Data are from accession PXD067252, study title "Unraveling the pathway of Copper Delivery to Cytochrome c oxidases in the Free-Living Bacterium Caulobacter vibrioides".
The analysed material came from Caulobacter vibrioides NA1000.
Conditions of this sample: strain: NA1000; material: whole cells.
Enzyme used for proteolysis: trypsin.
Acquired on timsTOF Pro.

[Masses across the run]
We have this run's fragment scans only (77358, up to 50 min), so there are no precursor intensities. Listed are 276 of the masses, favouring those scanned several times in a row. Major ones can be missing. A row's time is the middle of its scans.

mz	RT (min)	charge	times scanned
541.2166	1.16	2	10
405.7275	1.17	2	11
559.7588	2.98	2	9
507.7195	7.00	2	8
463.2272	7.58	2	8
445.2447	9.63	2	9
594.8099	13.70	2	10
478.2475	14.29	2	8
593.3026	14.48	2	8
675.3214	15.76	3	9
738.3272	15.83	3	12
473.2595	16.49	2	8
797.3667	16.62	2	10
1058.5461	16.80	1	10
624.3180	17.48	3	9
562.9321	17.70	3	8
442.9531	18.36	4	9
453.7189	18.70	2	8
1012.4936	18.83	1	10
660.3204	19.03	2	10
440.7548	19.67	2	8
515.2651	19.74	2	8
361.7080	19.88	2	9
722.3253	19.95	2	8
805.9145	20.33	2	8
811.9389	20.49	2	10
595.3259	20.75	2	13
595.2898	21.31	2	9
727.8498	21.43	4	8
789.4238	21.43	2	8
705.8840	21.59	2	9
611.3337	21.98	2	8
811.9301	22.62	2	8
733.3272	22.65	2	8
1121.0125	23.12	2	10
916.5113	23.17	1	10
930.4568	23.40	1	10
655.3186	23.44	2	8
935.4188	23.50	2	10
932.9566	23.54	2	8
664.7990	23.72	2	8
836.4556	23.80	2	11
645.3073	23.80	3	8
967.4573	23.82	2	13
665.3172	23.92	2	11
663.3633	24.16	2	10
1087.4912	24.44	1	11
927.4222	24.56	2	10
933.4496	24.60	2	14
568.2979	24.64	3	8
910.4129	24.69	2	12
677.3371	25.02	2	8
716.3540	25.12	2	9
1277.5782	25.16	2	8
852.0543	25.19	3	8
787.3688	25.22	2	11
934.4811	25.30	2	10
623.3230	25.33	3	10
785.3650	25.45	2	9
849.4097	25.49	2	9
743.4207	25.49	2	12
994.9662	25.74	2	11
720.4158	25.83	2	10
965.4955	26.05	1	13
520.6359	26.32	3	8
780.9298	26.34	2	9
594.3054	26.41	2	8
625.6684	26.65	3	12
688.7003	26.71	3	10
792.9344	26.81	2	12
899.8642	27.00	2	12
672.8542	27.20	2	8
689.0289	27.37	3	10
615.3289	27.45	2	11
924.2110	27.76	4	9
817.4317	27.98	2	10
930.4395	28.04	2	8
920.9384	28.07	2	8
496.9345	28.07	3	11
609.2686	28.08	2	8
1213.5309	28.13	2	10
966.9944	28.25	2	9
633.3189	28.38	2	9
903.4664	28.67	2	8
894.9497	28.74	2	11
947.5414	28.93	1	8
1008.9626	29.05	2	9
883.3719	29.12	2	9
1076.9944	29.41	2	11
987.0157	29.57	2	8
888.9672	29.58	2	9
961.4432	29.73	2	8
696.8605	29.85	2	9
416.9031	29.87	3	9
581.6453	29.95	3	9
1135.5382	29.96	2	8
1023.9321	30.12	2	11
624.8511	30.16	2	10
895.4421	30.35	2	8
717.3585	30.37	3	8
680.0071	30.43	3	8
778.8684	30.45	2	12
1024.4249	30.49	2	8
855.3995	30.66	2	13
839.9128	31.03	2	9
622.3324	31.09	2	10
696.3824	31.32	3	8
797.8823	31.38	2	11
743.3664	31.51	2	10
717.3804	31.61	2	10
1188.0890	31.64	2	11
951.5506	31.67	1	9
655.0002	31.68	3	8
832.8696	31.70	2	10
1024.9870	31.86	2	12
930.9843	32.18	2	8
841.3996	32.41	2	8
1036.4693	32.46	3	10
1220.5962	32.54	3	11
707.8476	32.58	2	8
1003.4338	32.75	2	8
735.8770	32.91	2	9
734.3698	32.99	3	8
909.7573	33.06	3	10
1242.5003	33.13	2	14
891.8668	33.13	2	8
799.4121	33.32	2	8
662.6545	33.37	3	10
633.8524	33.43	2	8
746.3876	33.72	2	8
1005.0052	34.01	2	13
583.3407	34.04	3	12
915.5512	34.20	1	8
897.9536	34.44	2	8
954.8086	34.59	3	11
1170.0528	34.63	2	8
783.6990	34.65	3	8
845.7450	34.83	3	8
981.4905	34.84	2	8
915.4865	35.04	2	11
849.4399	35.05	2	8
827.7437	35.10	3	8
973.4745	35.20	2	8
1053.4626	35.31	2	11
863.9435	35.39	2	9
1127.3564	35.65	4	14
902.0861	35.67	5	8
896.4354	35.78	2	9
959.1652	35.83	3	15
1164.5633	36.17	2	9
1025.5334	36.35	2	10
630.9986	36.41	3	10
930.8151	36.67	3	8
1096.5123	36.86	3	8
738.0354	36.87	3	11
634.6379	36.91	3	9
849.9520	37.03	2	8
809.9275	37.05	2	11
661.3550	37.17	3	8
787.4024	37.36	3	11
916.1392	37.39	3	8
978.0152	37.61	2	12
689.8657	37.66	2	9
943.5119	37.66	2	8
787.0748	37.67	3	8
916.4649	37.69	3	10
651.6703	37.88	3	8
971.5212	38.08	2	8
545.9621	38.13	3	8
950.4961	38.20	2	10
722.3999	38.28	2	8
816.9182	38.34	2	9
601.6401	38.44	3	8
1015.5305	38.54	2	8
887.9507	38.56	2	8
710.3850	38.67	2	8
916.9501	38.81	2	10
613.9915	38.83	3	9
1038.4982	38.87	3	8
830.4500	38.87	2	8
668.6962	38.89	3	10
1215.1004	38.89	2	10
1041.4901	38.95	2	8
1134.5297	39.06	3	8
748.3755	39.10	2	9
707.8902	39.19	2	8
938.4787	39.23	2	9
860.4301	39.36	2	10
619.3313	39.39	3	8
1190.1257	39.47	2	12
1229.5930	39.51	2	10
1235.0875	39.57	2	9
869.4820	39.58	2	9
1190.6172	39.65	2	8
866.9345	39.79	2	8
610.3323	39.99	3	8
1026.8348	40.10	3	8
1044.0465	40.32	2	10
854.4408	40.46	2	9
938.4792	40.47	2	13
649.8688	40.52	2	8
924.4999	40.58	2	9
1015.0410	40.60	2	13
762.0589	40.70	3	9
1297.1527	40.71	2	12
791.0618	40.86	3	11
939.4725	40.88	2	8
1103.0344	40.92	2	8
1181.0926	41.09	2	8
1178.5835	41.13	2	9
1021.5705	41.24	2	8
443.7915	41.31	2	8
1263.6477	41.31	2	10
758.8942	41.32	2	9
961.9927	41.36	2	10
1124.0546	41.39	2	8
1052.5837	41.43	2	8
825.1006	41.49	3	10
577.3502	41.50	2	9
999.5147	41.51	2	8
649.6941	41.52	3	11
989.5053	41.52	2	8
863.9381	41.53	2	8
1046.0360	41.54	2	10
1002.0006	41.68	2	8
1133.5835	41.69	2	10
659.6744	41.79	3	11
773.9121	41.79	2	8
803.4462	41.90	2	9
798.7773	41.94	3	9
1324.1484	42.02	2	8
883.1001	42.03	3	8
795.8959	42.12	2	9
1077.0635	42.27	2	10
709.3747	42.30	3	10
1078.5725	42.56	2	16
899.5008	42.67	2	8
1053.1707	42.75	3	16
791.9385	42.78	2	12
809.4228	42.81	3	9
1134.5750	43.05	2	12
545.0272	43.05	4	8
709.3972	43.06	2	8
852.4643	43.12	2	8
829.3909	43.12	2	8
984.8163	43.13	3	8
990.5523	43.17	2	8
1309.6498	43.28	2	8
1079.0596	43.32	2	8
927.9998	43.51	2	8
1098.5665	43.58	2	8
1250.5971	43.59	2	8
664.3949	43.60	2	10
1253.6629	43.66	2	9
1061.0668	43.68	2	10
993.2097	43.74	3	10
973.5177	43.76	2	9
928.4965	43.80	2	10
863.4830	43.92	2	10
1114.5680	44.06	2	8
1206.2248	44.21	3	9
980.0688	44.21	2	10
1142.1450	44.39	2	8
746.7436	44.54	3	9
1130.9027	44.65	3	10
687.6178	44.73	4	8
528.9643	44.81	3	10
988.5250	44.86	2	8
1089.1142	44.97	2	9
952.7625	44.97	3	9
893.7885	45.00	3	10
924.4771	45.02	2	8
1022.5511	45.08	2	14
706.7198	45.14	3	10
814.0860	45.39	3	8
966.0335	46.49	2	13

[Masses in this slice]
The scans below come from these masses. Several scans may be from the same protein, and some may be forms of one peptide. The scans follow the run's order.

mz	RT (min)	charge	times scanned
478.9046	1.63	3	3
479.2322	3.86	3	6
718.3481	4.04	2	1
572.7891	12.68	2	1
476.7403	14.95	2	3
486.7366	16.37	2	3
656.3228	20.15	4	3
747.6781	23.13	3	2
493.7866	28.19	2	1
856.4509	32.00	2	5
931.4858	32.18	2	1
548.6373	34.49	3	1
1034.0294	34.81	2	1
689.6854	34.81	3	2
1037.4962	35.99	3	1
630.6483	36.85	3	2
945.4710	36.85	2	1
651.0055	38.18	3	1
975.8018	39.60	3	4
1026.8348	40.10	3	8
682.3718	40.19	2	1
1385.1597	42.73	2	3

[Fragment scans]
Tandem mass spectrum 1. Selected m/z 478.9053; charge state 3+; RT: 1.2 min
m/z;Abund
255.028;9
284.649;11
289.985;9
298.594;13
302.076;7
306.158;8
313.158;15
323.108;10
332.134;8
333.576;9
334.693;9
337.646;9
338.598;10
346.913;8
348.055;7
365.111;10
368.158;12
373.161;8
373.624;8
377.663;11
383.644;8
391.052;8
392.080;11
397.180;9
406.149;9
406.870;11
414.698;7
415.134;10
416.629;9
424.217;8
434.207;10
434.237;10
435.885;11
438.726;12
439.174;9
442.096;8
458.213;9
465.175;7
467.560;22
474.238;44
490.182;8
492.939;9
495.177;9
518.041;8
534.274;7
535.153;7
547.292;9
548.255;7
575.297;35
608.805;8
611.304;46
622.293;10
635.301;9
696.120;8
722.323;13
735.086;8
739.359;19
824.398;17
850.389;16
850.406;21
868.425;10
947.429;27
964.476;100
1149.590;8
Possible identities:
#1 GGNGGKPQQHNANR [90%]
Marked peaks:
m/z 474.238: y4+
m/z 611.304: y5+ +H
m/z 306.158: y5++
m/z 739.359: y6+ +Q
m/z 434.207: y7++ +Q
m/z 964.476: y8+ +P
m/z 1149.590: y10+ +GK
m/z 575.297: y10++
m/z 284.649: b7++
m/z 824.398: b9+ +QQ
m/z 722.323: y6-NH3+
m/z 850.389: y7-NH3+
m/z 947.429: y8-NH3+
m/z 622.293: b13-NH3++

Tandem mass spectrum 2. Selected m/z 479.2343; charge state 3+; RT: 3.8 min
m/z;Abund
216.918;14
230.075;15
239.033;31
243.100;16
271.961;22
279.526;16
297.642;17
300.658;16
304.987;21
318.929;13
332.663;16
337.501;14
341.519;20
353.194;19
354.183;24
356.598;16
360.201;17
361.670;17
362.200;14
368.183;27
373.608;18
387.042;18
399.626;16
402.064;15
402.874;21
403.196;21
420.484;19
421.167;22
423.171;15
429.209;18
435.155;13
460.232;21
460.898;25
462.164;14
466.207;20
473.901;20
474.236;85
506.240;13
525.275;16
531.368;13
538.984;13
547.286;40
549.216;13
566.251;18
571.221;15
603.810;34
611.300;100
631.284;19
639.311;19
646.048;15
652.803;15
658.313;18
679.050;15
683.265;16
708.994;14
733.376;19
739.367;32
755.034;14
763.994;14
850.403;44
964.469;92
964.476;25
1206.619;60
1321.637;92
Compared with scan 1, the neutral mass is about 0.99 Da heavier. Shared peaks include scan 1's y4+, y5+, y6+ and y8+.
Possible identities:
#1 GGN[Deamidated]GGKPQQHNANR [90%]
#2 GGNGGKPQQHNANR isolated at M+1 [5%]
Either deamidation, or the instrument picked a heavier isotope.
Marked peaks for the leading candidate:
m/z 360.201: y3+ +ANR
m/z 474.236: y4+ +N
m/z 611.300: y5+ +H
m/z 739.367: y6+ +Q
m/z 964.469: y8+ +PQ
m/z 1206.619: y11+ +GGK
m/z 603.810: y11++
m/z 402.874: y11+++
m/z 1321.637: y12+ +N[Deamidated]
m/z 230.075: b3+ +GGN[Deamidated]
m/z 631.284: b13++
m/z 297.642: y5-NH3++
m/z 361.670: y6-NH3++
m/z 850.403: y7-NH3+
m/z 652.803: y12-NH3++

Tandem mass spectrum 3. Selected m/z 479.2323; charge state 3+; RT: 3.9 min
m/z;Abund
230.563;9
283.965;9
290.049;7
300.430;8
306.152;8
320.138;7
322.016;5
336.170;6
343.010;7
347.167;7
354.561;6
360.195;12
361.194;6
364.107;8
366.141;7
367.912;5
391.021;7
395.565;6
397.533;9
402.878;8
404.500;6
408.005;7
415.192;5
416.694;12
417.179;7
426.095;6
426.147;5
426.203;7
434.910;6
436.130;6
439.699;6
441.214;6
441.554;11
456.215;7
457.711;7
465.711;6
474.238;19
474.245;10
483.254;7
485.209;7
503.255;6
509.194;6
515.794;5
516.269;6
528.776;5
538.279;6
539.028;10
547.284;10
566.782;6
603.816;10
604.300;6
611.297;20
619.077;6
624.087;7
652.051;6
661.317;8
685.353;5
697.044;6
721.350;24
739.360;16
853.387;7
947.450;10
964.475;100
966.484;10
The same precursor as scan 2 and at about the same time. The peaks in common include that scan's y3+, y4+, y5+, y6+, y8+ and y11++.
Possible identities:
#1 GGN[Deamidated]GGKPQQHNANR [95%]
Marked peaks:
m/z 360.195: y3+ +ANR
m/z 474.245: y4+ +N
m/z 611.297: y5+ +H
m/z 306.152: y5++
m/z 739.360: y6+ +Q
m/z 964.475: y8+ +PQ
m/z 603.816: y11++ +GGK
m/z 661.317: y12++ +N[Deamidated]
m/z 441.214: y12+++
m/z 947.450: y8-NH3+
m/z 538.279: y9-NH3++
m/z 566.782: y10-NH3++

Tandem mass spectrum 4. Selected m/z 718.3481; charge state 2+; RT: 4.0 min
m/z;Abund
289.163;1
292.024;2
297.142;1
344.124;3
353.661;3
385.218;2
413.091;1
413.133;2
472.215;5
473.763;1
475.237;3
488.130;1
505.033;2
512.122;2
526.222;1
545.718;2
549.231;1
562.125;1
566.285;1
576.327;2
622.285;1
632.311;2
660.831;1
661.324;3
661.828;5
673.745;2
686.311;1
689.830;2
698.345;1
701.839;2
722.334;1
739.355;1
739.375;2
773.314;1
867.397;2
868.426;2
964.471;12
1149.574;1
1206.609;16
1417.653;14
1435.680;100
Same neutral mass as scan 2, at another charge and at about the same time. The peaks in common include scan 2's y6+, y8+ and y11+.
Possible identities:
#1 GGN[Deamidated]GGKPQQHNANR [95%]
Marked peaks:
m/z 289.163: y2+ +NR
m/z 739.355: y6+
m/z 964.471: y8+ +PQ
m/z 1149.574: y10+ +GK
m/z 1206.609: y11+ +G
m/z 661.324: y12++ +N[Deamidated]
m/z 689.830: y13++ +G
m/z 344.124: b5+
m/z 472.215: b6+ +K
m/z 722.334: y6-NH3+
m/z 622.285: b13-H2O++
m/z 1435.680: precursor+

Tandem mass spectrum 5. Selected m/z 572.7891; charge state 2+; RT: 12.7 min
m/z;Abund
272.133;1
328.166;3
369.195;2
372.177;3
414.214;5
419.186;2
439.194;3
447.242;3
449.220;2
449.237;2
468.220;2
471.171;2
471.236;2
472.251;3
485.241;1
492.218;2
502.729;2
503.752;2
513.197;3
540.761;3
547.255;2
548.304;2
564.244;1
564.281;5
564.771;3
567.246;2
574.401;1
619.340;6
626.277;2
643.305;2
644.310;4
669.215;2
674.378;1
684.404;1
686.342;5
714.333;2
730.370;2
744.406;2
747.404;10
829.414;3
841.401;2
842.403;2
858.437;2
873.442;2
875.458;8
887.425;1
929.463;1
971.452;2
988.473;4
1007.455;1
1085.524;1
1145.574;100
Possible identities:
#1 RDEQ[Deamidated]LAQQR [90%]
Marked peaks:
m/z 744.406: y6+
m/z 873.442: y7+ +E
m/z 988.473: y8+ +D
m/z 272.133: b2+ +RD
m/z 643.305: b5+ +EQ[Deamidated]L
m/z 714.333: b6+ +A
m/z 842.403: b7+ +Q
m/z 414.214: y3-NH3+
m/z 485.241: y4-NH3+
m/z 971.452: y8-NH3+
m/z 513.197: b4-NH3+
m/z 626.277: b5-NH3+
m/z 564.281: precursor-NH3++

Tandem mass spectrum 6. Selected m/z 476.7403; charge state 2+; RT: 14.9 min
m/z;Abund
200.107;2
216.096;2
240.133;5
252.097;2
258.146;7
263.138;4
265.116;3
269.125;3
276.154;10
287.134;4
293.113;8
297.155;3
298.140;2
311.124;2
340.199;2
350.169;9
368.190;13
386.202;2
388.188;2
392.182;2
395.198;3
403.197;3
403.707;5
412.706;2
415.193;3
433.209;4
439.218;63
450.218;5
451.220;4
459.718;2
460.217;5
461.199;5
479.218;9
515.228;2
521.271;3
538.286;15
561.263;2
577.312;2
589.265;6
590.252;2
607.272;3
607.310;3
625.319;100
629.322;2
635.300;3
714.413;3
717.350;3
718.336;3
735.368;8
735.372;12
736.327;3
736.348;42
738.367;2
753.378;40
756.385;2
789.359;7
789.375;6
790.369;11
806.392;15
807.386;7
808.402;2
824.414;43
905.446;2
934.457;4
Possible identities:
#1 GAAQSVYEK [99%]
Marked peaks:
m/z 276.154: y2+ +EK
m/z 439.218: y3+ +Y
m/z 538.286: y4+ +V
m/z 625.319: y5+ +S
m/z 753.378: y6+ +Q
m/z 824.414: y7+ +A
m/z 412.706: y7++
m/z 415.193: b5+
m/z 258.146: y2-H2O+
m/z 607.310: y5-H2O+
m/z 735.368: y6-H2O+
m/z 736.348: y6-NH3+
m/z 368.190: y6-H2O++
m/z 807.386: y7-NH3+
m/z 403.707: y7-H2O++
m/z 216.096: int(QS)
m/z 263.138: int(VY)
m/z 265.116: int(YE-CO)
m/z 269.125: int(AQS-H2O)
m/z 287.134: int(AQS)
m/z 293.113: int(YE)
m/z 350.169: int(SVY)
m/z 386.202: int(AQSV)
m/z 392.182: int(VYE)

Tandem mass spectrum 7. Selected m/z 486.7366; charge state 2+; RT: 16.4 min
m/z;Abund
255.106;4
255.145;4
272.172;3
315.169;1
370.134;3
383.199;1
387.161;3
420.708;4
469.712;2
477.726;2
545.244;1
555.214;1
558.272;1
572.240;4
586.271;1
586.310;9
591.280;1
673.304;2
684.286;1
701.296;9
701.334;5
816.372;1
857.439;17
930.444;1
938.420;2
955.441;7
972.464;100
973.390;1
Possible identities:
#1 DRDWQPR [99%]
Marked peaks:
m/z 272.172: y2+ +PR
m/z 586.310: y4+ +WQ
m/z 701.334: y5+ +D
m/z 857.439: y6+ +R
m/z 387.161: b3+ +DRD
m/z 701.296: b5+ +WQ
m/z 255.145: y2-NH3+
m/z 383.199: y3-NH3+
m/z 420.708: y6-NH3++
m/z 255.106: b2-NH3+
m/z 370.134: b3-NH3+
m/z 673.304: a5+
m/z 477.726: precursor-H2O++
m/z 972.464: precursor+
m/z 586.271: int(RDWQ)

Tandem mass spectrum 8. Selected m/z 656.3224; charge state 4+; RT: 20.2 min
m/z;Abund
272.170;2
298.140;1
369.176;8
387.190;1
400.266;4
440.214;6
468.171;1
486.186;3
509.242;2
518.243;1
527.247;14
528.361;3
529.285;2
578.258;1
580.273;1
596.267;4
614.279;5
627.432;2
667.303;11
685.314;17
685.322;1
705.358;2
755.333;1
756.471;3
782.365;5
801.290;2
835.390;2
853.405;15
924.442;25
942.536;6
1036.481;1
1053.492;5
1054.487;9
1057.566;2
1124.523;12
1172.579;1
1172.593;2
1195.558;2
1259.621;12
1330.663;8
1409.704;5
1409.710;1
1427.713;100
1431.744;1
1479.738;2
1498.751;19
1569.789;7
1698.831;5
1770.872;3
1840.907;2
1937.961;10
Possible identities:
#1 APEAASSAPAAEAAPASDDGEEVKKPR [90%]
#2 PAEAASSAPAAEAAPASDDGEEVKKPR [5%]
The peaks leave doubt about the order of one residue pair.
Marked peaks for the leading candidate:
m/z 272.170: y2+ +PR
m/z 400.266: y3+ +K
m/z 528.361: y4+ +K
m/z 627.432: y5+ +V
m/z 756.471: y6+ +E
m/z 942.536: y8+ +GE
m/z 1057.566: y9+ +D
m/z 529.285: y9++
m/z 1172.593: y10+ +D
m/z 1259.621: y11+ +S
m/z 1330.663: y12+ +A
m/z 1427.713: y13+ +P
m/z 1498.751: y14+ +A
m/z 1569.789: y15+ +A
m/z 1698.831: y16+ +E
m/z 1840.907: y18+ +AA
m/z 1937.961: y19+ +P
m/z 298.140: b3+ +APE
m/z 369.176: b4+ +A
m/z 440.214: b5+ +A
m/z 527.247: b6+ +S
m/z 614.279: b7+ +S
m/z 685.314: b8+ +A
m/z 782.365: b9+ +P
m/z 853.405: b10+ +A
m/z 924.442: b11+ +A
m/z 1053.492: b12+ +E
m/z 1124.523: b13+ +A
m/z 1195.558: b14+ +A
m/z 1409.704: y13-H2O+
m/z 705.358: y13-H2O++
m/z 596.267: b7-H2O+
m/z 667.303: b8-H2O+
m/z 835.390: b10-H2O+
m/z 486.186: int(PASDD)

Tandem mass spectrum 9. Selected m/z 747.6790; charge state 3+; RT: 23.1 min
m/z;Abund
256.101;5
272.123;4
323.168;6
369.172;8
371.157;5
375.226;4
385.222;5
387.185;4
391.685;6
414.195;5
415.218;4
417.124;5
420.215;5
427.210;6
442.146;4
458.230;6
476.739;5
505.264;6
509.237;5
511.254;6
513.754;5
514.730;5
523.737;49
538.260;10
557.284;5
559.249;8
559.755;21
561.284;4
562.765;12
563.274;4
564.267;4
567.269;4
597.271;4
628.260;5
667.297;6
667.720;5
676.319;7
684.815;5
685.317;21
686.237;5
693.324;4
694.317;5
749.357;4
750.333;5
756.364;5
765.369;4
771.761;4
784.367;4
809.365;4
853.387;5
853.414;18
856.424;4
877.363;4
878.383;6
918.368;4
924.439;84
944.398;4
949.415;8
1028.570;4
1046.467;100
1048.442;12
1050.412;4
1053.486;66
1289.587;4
Compared with scan 8, the neutral mass is about 381.25 Da lighter. Recurring here: scan 8's b4+, b8+, b10+, b11+ and b12+. Shifted by that mass: scan 8's y6+ to 375.226 (y3+ here), y8+ to 561.284 (y5+ here), y9+ to 676.319 (y6+ here), y11+ to 878.383 (y8+ here), y12+ to 949.415 (y9+ here).
Possible identities:
#1 APEAASSAPAAEAAPASDDGEEVK [99%]
Marked peaks:
m/z 375.226: y3+ +EVK
m/z 561.284: y5+ +GE
m/z 676.319: y6+ +D
m/z 878.383: y8+ +SD
m/z 949.415: y9+ +A
m/z 1046.467: y10+ +P
m/z 523.737: y10++
m/z 559.249: y11++ +A
m/z 369.172: b4+
m/z 685.317: b8+
m/z 853.414: b10+ +PA
m/z 924.439: b11+ +A
m/z 1053.486: b12+ +E
m/z 514.730: y10-H2O++
m/z 509.237: b6-H2O+
m/z 667.297: b8-H2O+
m/z 272.123: int(EAA)
m/z 371.157: int(PASD)
m/z 417.124: int(DDGE)
m/z 511.254: int(PAAEAA)

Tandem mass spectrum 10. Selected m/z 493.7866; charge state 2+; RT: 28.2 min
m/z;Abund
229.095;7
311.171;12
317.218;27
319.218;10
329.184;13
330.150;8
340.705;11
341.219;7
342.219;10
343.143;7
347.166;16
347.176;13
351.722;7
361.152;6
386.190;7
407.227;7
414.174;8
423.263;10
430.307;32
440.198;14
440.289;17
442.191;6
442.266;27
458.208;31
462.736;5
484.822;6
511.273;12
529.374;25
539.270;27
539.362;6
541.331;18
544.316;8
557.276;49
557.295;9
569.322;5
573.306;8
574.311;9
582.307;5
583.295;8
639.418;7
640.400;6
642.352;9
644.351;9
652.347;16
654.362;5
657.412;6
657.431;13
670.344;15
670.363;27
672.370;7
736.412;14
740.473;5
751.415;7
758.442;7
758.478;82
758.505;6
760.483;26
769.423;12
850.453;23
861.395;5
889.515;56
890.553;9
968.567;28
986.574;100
Possible identities: unidentified

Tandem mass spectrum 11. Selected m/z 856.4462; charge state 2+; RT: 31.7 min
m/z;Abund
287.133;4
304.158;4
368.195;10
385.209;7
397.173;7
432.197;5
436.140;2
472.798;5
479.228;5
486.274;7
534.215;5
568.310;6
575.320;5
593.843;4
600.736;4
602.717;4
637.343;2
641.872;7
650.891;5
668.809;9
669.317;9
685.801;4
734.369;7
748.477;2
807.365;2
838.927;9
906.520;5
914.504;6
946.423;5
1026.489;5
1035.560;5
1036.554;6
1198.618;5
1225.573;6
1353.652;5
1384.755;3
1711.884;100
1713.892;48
Possible identities:
#1 GAAQSVYEKYQQLAR [90%]
Marked peaks:
m/z 906.520: y7+
m/z 1035.560: y8+ +E
m/z 1198.618: y9+ +Y
m/z 1225.573: b11+
m/z 1353.652: b12+ +Q
m/z 668.809: b12-NH3++
m/z 1711.884: precursor+
m/z 669.317: b12-NH3++ isotope

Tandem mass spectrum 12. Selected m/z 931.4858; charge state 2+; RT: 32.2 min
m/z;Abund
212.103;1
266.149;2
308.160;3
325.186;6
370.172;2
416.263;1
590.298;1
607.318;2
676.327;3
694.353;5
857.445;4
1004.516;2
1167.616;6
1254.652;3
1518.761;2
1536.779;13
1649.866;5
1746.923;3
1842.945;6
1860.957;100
Possible identities: unidentified
Some peaks fit a peptide that may have been co-isolated: NPLPNASPGGVPNTEAIGR/2 at m/z 930.98, with b2+ 212.103, b3+ 325.186, y4+ 416.263, b6+ 607.318, b7+ 694.353, y8+ 857.445, b11+ 1004.516, y12+ 1167.616, y13+ 1254.652, y16+ 1536.779, y17+ 1649.866, y18+ 1746.923

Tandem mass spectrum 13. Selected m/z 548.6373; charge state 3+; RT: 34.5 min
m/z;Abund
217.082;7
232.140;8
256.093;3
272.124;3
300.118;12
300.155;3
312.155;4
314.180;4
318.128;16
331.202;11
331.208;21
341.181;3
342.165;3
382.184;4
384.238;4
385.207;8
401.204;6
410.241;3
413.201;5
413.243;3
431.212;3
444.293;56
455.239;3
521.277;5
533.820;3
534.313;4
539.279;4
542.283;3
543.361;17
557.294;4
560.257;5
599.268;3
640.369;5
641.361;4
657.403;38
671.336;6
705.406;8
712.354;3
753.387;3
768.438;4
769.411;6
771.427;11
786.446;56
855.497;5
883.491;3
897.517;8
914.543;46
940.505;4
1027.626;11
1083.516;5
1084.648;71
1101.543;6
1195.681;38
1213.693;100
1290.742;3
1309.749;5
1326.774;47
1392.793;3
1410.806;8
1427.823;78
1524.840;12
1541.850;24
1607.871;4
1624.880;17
Possible identities:
#1 TDTLEGLKENVIVGR [99%]
Marked peaks:
m/z 232.140: y2+ +GR
m/z 331.208: y3+ +V
m/z 444.293: y4+ +I
m/z 543.361: y5+ +V
m/z 657.403: y6+ +N
m/z 786.446: y7+ +E
m/z 914.543: y8+ +K
m/z 1027.626: y9+ +L
m/z 1084.648: y10+ +G
m/z 1213.693: y11+ +E
m/z 1326.774: y12+ +L
m/z 1427.823: y13+ +T
m/z 217.082: b2+ +TD
m/z 318.128: b3+ +T
m/z 431.212: b4+ +L
m/z 560.257: b5+ +E
m/z 1101.543: b10+
m/z 314.180: y3-NH3+
m/z 768.438: y7-H2O+
m/z 897.517: y8-NH3+
m/z 533.820: y10-H2O++
m/z 534.313: y10-NH3++
m/z 1195.681: y11-H2O+
m/z 1309.749: y12-NH3+
m/z 1410.806: y13-NH3+
m/z 705.406: y13-H2O++
m/z 1524.840: y14-H2O+
m/z 300.118: b3-H2O+
m/z 413.201: b4-H2O+
m/z 599.268: b6-H2O+
m/z 712.354: b7-H2O+
m/z 300.155: int(LEG)
m/z 401.204: int(TLEG)
m/z 413.243: int(LEGL)

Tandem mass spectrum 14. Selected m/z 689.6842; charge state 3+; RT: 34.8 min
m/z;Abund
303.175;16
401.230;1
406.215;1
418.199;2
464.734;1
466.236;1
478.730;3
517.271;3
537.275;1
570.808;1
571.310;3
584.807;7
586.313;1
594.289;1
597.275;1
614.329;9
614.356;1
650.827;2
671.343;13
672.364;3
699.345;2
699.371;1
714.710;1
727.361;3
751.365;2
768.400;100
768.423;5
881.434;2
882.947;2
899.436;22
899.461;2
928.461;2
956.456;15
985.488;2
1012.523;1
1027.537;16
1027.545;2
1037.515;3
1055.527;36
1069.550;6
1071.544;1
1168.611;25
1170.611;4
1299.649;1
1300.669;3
Possible identities:
#1 VGFTNAHTAGVIMPGPVDQR [99%]
Marked peaks:
m/z 303.175: y2+ +QR
m/z 418.199: y3+ +D
m/z 517.271: y4+ +V
m/z 614.329: y5+ +P
m/z 671.343: y6+ +G
m/z 768.400: y7+ +P
m/z 1012.523: y9+ +IM
m/z 727.361: b7+
m/z 899.436: b9+ +TA
m/z 956.456: b10+ +G
m/z 478.730: b10++
m/z 1055.527: b11+ +V
m/z 1168.611: b12+ +I
m/z 584.807: b12++
m/z 1299.649: b13+ +M
m/z 882.947: b18++
m/z 751.365: y7-NH3+
m/z 881.434: b9-H2O+
m/z 1037.515: b11-H2O+
m/z 928.461: a10+
m/z 1027.537: a11+
m/z 594.289: int(PGPVDQ)

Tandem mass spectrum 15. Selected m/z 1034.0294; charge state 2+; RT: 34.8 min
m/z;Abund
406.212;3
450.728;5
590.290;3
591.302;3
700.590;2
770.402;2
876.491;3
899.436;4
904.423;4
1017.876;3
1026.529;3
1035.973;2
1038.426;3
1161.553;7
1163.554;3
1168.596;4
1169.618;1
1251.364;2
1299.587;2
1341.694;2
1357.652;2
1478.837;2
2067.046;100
Possible identities:
#1 VGFTNAHTAGVIMPGPVDQR [60%]
Marked peaks:
m/z 590.290: b6+
m/z 899.436: b9+ +HTA
m/z 1168.596: b12+ +GVI
m/z 2067.046: precursor+

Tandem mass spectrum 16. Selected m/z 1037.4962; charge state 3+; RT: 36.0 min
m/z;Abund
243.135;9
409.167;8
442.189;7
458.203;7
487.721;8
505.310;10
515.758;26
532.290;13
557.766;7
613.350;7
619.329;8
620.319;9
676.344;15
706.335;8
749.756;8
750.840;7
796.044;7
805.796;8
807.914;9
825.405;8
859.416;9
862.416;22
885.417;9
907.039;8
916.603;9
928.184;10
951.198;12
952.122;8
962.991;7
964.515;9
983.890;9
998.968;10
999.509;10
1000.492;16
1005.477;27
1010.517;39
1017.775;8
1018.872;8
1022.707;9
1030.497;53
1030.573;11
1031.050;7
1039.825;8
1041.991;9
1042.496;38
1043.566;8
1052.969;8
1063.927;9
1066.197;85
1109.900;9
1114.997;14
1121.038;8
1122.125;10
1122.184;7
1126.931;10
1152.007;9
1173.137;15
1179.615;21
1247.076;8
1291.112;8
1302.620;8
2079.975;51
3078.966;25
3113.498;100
Possible identities:
#1 GERDPM[Oxidation]AVIEPEASPLTAEAPAGEGSPM[Oxidation]LR [90%]
Marked peaks:
m/z 532.290: y4+
m/z 619.329: y5+ +S
m/z 676.344: y6+ +G
m/z 862.416: y8+ +GE
m/z 1030.497: y10+ +PA
m/z 515.758: y10++
m/z 998.968: y20++
m/z 458.203: b4+
m/z 557.766: b10++
m/z 706.335: b13++ +PEA
m/z 1005.477: b19++

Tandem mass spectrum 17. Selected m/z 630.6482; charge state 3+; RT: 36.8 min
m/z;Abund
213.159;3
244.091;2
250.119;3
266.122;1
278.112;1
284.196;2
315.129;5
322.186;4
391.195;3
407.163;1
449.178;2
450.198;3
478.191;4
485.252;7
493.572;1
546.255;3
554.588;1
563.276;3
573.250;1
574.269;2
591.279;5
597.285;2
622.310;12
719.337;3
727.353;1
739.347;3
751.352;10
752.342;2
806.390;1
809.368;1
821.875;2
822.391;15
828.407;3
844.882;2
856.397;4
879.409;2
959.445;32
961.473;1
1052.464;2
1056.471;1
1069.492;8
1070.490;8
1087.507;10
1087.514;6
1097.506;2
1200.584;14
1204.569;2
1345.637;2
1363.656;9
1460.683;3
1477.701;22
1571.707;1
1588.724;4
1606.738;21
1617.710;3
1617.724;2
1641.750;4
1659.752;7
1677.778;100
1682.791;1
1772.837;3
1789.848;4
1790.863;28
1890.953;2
Possible identities:
#1 VLAENYLQHAEHYFR [99%]
Marked peaks:
m/z 322.186: y2+ +FR
m/z 485.252: y3+ +Y
m/z 622.310: y4+ +H
m/z 751.352: y5+ +E
m/z 822.391: y6+ +A
m/z 959.445: y7+ +H
m/z 1087.507: y8+ +Q
m/z 1200.584: y9+ +L
m/z 1363.656: y10+ +Y
m/z 1477.701: y11+ +N
m/z 739.347: y11++
m/z 1606.738: y12+ +E
m/z 1677.778: y13+ +A
m/z 1790.863: y14+ +L
m/z 213.159: b2+ +VL
m/z 284.196: b3+ +A
m/z 1069.492: y8-H2O+
m/z 1070.490: y8-NH3+
m/z 1345.637: y10-H2O+
m/z 1460.683: y11-NH3+
m/z 1588.724: y12-H2O+
m/z 1659.752: y13-H2O+
m/z 1772.837: y14-H2O+
m/z 244.091: int(EN)
m/z 250.119: int(NY-CO)
m/z 278.112: int(NY)
m/z 315.129: int(AEN)
m/z 391.195: int(NYL)
m/z 478.191: int(AENY)

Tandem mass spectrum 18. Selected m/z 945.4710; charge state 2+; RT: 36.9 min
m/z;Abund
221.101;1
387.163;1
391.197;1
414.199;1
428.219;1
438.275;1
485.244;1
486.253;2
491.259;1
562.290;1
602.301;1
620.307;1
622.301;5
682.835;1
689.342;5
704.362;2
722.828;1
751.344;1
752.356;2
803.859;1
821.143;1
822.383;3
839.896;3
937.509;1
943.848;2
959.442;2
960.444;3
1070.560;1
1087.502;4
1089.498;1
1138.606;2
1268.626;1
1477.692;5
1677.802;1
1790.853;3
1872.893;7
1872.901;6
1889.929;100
Same neutral mass as scan 17, at another charge and at about the same time. The peaks in common include that scan's y4+, y5+, y6+, y7+, y8+, y11+, y13+ and y14+.
Possible identities:
#1 VLAENYLQHAEHYFR [99%]
Marked peaks:
m/z 485.244: y3+ +YFR
m/z 622.301: y4+ +H
m/z 751.344: y5+ +E
m/z 822.383: y6+ +A
m/z 959.442: y7+ +H
m/z 1087.502: y8+ +Q
m/z 1477.692: y11+ +NYL
m/z 803.859: y12++ +E
m/z 1677.802: y13+ +A
m/z 1790.853: y14+ +L
m/z 1268.626: b11+

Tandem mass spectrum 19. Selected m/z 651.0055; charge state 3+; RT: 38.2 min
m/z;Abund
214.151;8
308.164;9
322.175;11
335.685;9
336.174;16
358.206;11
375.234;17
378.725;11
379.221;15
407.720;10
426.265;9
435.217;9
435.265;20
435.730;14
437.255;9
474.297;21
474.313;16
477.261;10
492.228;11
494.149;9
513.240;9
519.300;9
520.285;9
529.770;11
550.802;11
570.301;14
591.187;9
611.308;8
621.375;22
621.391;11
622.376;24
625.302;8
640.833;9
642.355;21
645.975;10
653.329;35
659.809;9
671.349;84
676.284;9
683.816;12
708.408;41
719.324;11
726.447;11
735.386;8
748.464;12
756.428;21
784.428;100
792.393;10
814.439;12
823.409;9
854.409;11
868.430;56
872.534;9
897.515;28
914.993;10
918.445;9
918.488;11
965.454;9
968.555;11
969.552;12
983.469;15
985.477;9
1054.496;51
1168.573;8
Possible identities:
#1 LREGNTLLADC[Carbamidomethyl]SFVSLR [99%]
Marked peaks:
m/z 375.234: y3+ +SLR
m/z 474.297: y4+ +V
m/z 621.375: y5+ +F
m/z 708.408: y6+ +S
m/z 868.430: y7+ +C[Carbamidomethyl]
m/z 983.469: y8+ +D
m/z 492.228: y8++
m/z 1054.496: y9+ +A
m/z 640.833: y11++ +LL
m/z 570.301: b5+
m/z 671.349: b6+ +T
m/z 336.174: b6++
m/z 784.428: b7+ +L
m/z 897.515: b8+ +L
m/z 968.555: b9+ +A
m/z 358.206: y3-NH3+
m/z 965.454: y8-H2O+
m/z 653.329: b6-H2O+
m/z 823.409: b15-H2O++
m/z 969.552: b9+ isotope

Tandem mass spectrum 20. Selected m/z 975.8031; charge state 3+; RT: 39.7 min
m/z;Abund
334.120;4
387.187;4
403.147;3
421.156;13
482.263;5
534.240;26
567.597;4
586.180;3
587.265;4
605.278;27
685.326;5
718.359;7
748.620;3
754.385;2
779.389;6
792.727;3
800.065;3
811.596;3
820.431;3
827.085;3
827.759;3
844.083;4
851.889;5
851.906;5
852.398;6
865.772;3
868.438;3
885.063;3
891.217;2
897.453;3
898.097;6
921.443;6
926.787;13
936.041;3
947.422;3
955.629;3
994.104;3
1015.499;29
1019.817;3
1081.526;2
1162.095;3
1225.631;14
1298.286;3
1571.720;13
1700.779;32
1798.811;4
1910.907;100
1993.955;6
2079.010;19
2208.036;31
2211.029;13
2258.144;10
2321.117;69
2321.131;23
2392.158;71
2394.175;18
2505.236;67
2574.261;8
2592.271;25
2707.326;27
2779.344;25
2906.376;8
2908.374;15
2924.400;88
Possible identities:
#1 RDEQLAQQREDAMEPLPAEIALSDAE [90%]
Marked peaks:
m/z 421.156: y4+
m/z 534.240: y5+ +L
m/z 605.278: y6+ +A
m/z 718.359: y7+ +I
m/z 1015.499: y10+ +PAE
m/z 1225.631: y12+ +PL
m/z 685.326: b11++
m/z 1571.720: b13+ +AM
m/z 1700.779: b14+ +E
m/z 1910.907: b16+ +PL
m/z 2079.010: b18+ +PA
m/z 2208.036: b19+ +E
m/z 2321.117: b20+ +I
m/z 2392.158: b21+ +A
m/z 2505.236: b22+ +L
m/z 2592.271: b23+ +S
m/z 403.147: y4-H2O+
m/z 587.265: y6-H2O+
m/z 2574.261: b23-H2O+
m/z 387.187: int(ALSD)
m/z 482.263: int(PAEIA)

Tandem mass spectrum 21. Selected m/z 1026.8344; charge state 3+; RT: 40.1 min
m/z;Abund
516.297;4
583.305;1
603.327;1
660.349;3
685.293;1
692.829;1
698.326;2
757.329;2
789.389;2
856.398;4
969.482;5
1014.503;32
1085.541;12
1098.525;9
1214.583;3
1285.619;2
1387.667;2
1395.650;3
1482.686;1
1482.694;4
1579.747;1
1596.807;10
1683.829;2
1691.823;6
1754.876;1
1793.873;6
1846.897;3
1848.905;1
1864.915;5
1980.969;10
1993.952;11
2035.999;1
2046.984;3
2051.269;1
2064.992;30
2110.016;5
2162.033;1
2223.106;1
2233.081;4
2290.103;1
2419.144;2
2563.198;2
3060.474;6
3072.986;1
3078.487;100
Possible identities:
#1 GERDPMAVIEPEASPLTAEAPAGEGSPMLR [99%]
Marked peaks:
m/z 516.297: y4+
m/z 603.327: y5+ +S
m/z 660.349: y6+ +G
m/z 789.389: y7+ +E
m/z 1014.503: y10+ +PAG
m/z 1085.541: y11+ +A
m/z 1214.583: y12+ +E
m/z 1285.619: y13+ +A
m/z 1596.807: y16+ +PLT
m/z 1683.829: y17+ +S
m/z 1754.876: y18+ +A
m/z 1980.969: y20+ +PE
m/z 2110.016: y21+ +E
m/z 2223.106: y22+ +I
m/z 757.329: b7+
m/z 856.398: b8+ +V
m/z 969.482: b9+ +I
m/z 1098.525: b10+ +E
m/z 1395.650: b13+ +PEA
m/z 698.326: b13++
m/z 1482.686: b14+ +S
m/z 1579.747: b15+ +P
m/z 1793.873: b17+ +LT
m/z 1864.915: b18+ +A
m/z 1993.952: b19+ +E
m/z 2064.992: b20+ +A
m/z 2162.033: b21+ +P
m/z 2233.081: b22+ +A
m/z 2290.103: b23+ +G
m/z 2419.144: b24+ +E
m/z 2563.198: b26+ +GS
m/z 1846.897: b18-H2O+
m/z 2046.984: b20-H2O+
m/z 3078.487: precursor+
m/z 583.305: int(PLTAEA)

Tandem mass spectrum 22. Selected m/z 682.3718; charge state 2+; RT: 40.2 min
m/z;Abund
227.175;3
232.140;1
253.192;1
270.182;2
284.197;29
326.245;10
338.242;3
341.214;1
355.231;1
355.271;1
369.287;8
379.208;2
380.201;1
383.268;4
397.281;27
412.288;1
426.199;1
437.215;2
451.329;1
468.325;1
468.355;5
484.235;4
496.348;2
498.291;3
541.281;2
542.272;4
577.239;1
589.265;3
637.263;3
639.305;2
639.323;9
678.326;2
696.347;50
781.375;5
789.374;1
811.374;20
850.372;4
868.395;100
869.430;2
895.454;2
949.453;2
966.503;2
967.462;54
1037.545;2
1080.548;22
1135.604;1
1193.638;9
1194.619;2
Possible identities:
#1 AVLLVGDGPYFGR [99%]
Marked peaks:
m/z 232.140: y2+ +GR
m/z 379.208: y3+ +F
m/z 542.272: y4+ +Y
m/z 639.323: y5+ +P
m/z 696.347: y6+ +G
m/z 811.374: y7+ +D
m/z 868.395: y8+ +G
m/z 967.462: y9+ +V
m/z 484.235: y9++
m/z 1080.548: y10+ +L
m/z 1193.638: y11+ +L
m/z 284.197: b3+ +AVL
m/z 397.281: b4+ +L
m/z 496.348: b5+ +V
m/z 949.453: y9-H2O+
m/z 369.287: a4+
m/z 468.355: a5+
m/z 227.175: int(LL)
m/z 270.182: int(LVG)
m/z 326.245: int(VLL)
m/z 383.268: int(LLVG)

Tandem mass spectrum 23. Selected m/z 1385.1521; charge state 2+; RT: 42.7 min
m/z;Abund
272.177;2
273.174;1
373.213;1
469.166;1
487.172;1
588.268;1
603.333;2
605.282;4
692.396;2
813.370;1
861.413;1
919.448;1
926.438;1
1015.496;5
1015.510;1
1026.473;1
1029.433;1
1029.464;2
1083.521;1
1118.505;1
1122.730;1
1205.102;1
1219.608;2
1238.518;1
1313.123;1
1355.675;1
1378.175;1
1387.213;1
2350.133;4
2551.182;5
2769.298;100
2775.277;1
Possible identities:
#1 DEQLAQQREDAMEPLPAEIALSDAE [90%]
Marked peaks:
m/z 605.282: y6+
m/z 1015.496: y10+
m/z 813.370: b7+
m/z 926.438: b16++
m/z 1026.473: b18++ +AE
m/z 2551.182: b23+
m/z 2769.298: precursor+

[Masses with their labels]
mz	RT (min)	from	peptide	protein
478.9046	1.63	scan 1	GGNGGKPQQHNANR	DUF4167 domain-containing protein (A0A0H3C6N5)
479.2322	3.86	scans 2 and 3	GGN[Deamidated]GGKPQQHNANR	DUF4167 domain-containing protein (A0A0H3C6N5)
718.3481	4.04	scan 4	GGN[Deamidated]GGKPQQHNANR	DUF4167 domain-containing protein (A0A0H3C6N5)
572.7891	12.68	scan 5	RDEQ[Deamidated]LAQQR	rpoC
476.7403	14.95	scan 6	GAAQSVYEK	DUF4167 domain-containing protein (A0A0H3C6N5)
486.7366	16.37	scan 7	DRDWQPR	DUF4167 domain-containing protein (A0A0H3C6N5)
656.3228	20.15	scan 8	APEAASSAPAAEAAPASDDGEEVKKPR	DUF4167 domain-containing protein (A0A0H3C6N5)
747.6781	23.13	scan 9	APEAASSAPAAEAAPASDDGEEVK	DUF4167 domain-containing protein (A0A0H3C6N5)
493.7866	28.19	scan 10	unlabelled	-
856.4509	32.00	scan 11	GAAQSVYEKYQQLAR	DUF4167 domain-containing protein (A0A0H3C6N5)
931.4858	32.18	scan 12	unlabelled	-
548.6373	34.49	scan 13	TDTLEGLKENVIVGR	rpoC
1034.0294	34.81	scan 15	VGFTNAHTAGVIMPGPVDQR (uncertain)	Acetyltransferase (A0A0H3C4I8), if the peptide is right
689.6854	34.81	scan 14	VGFTNAHTAGVIMPGPVDQR	Acetyltransferase (A0A0H3C4I8)
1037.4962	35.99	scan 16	GERDPM[Oxidation]AVIEPEASPLTAEAPAGEGSPM[Oxidation]LR	DUF4167 domain-containing protein (A0A0H3C6N5)
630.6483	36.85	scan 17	VLAENYLQHAEHYFR	DUF4167 domain-containing protein (A0A0H3C6N5)
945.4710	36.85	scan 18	VLAENYLQHAEHYFR	DUF4167 domain-containing protein (A0A0H3C6N5)
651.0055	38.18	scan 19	LREGNTLLADC[Carbamidomethyl]SFVSLR	Acetyltransferase (A0A0H3C4I8)
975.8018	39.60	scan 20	RDEQLAQQREDAMEPLPAEIALSDAE	rpoC
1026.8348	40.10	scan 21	GERDPMAVIEPEASPLTAEAPAGEGSPMLR	DUF4167 domain-containing protein (A0A0H3C6N5)
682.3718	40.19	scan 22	AVLLVGDGPYFGR	Acetyltransferase (A0A0H3C4I8)
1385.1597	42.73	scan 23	DEQLAQQREDAMEPLPAEIALSDAE	rpoC

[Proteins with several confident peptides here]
- Scans 1, 2, 3, 4, 6, 7, 8, 9, 11, 16, 17, 18 and 21: 8 peptides of DUF4167 domain-containing protein (CCNA_00920, A0A0H3C6N5). These scans cover residues 17-30, 44-58, 67-81, 265-301 and 321-347 of its 370 residues.
- Scans 5, 13, 20 and 23: 4 peptides of DNA-directed RNA polymerase subunit beta' (rpoC, Q9AAU1). These scans cover residues 1337-1351 and 1371-1396 of its 1396 residues.
- Scans 14, 19 and 22: 3 peptides of Acetyltransferase (CCNA_00410, A0A0H3C4I8). These scans cover residues 47-63 and 119-151 of its 176 residues. Scan 15 may belong here too.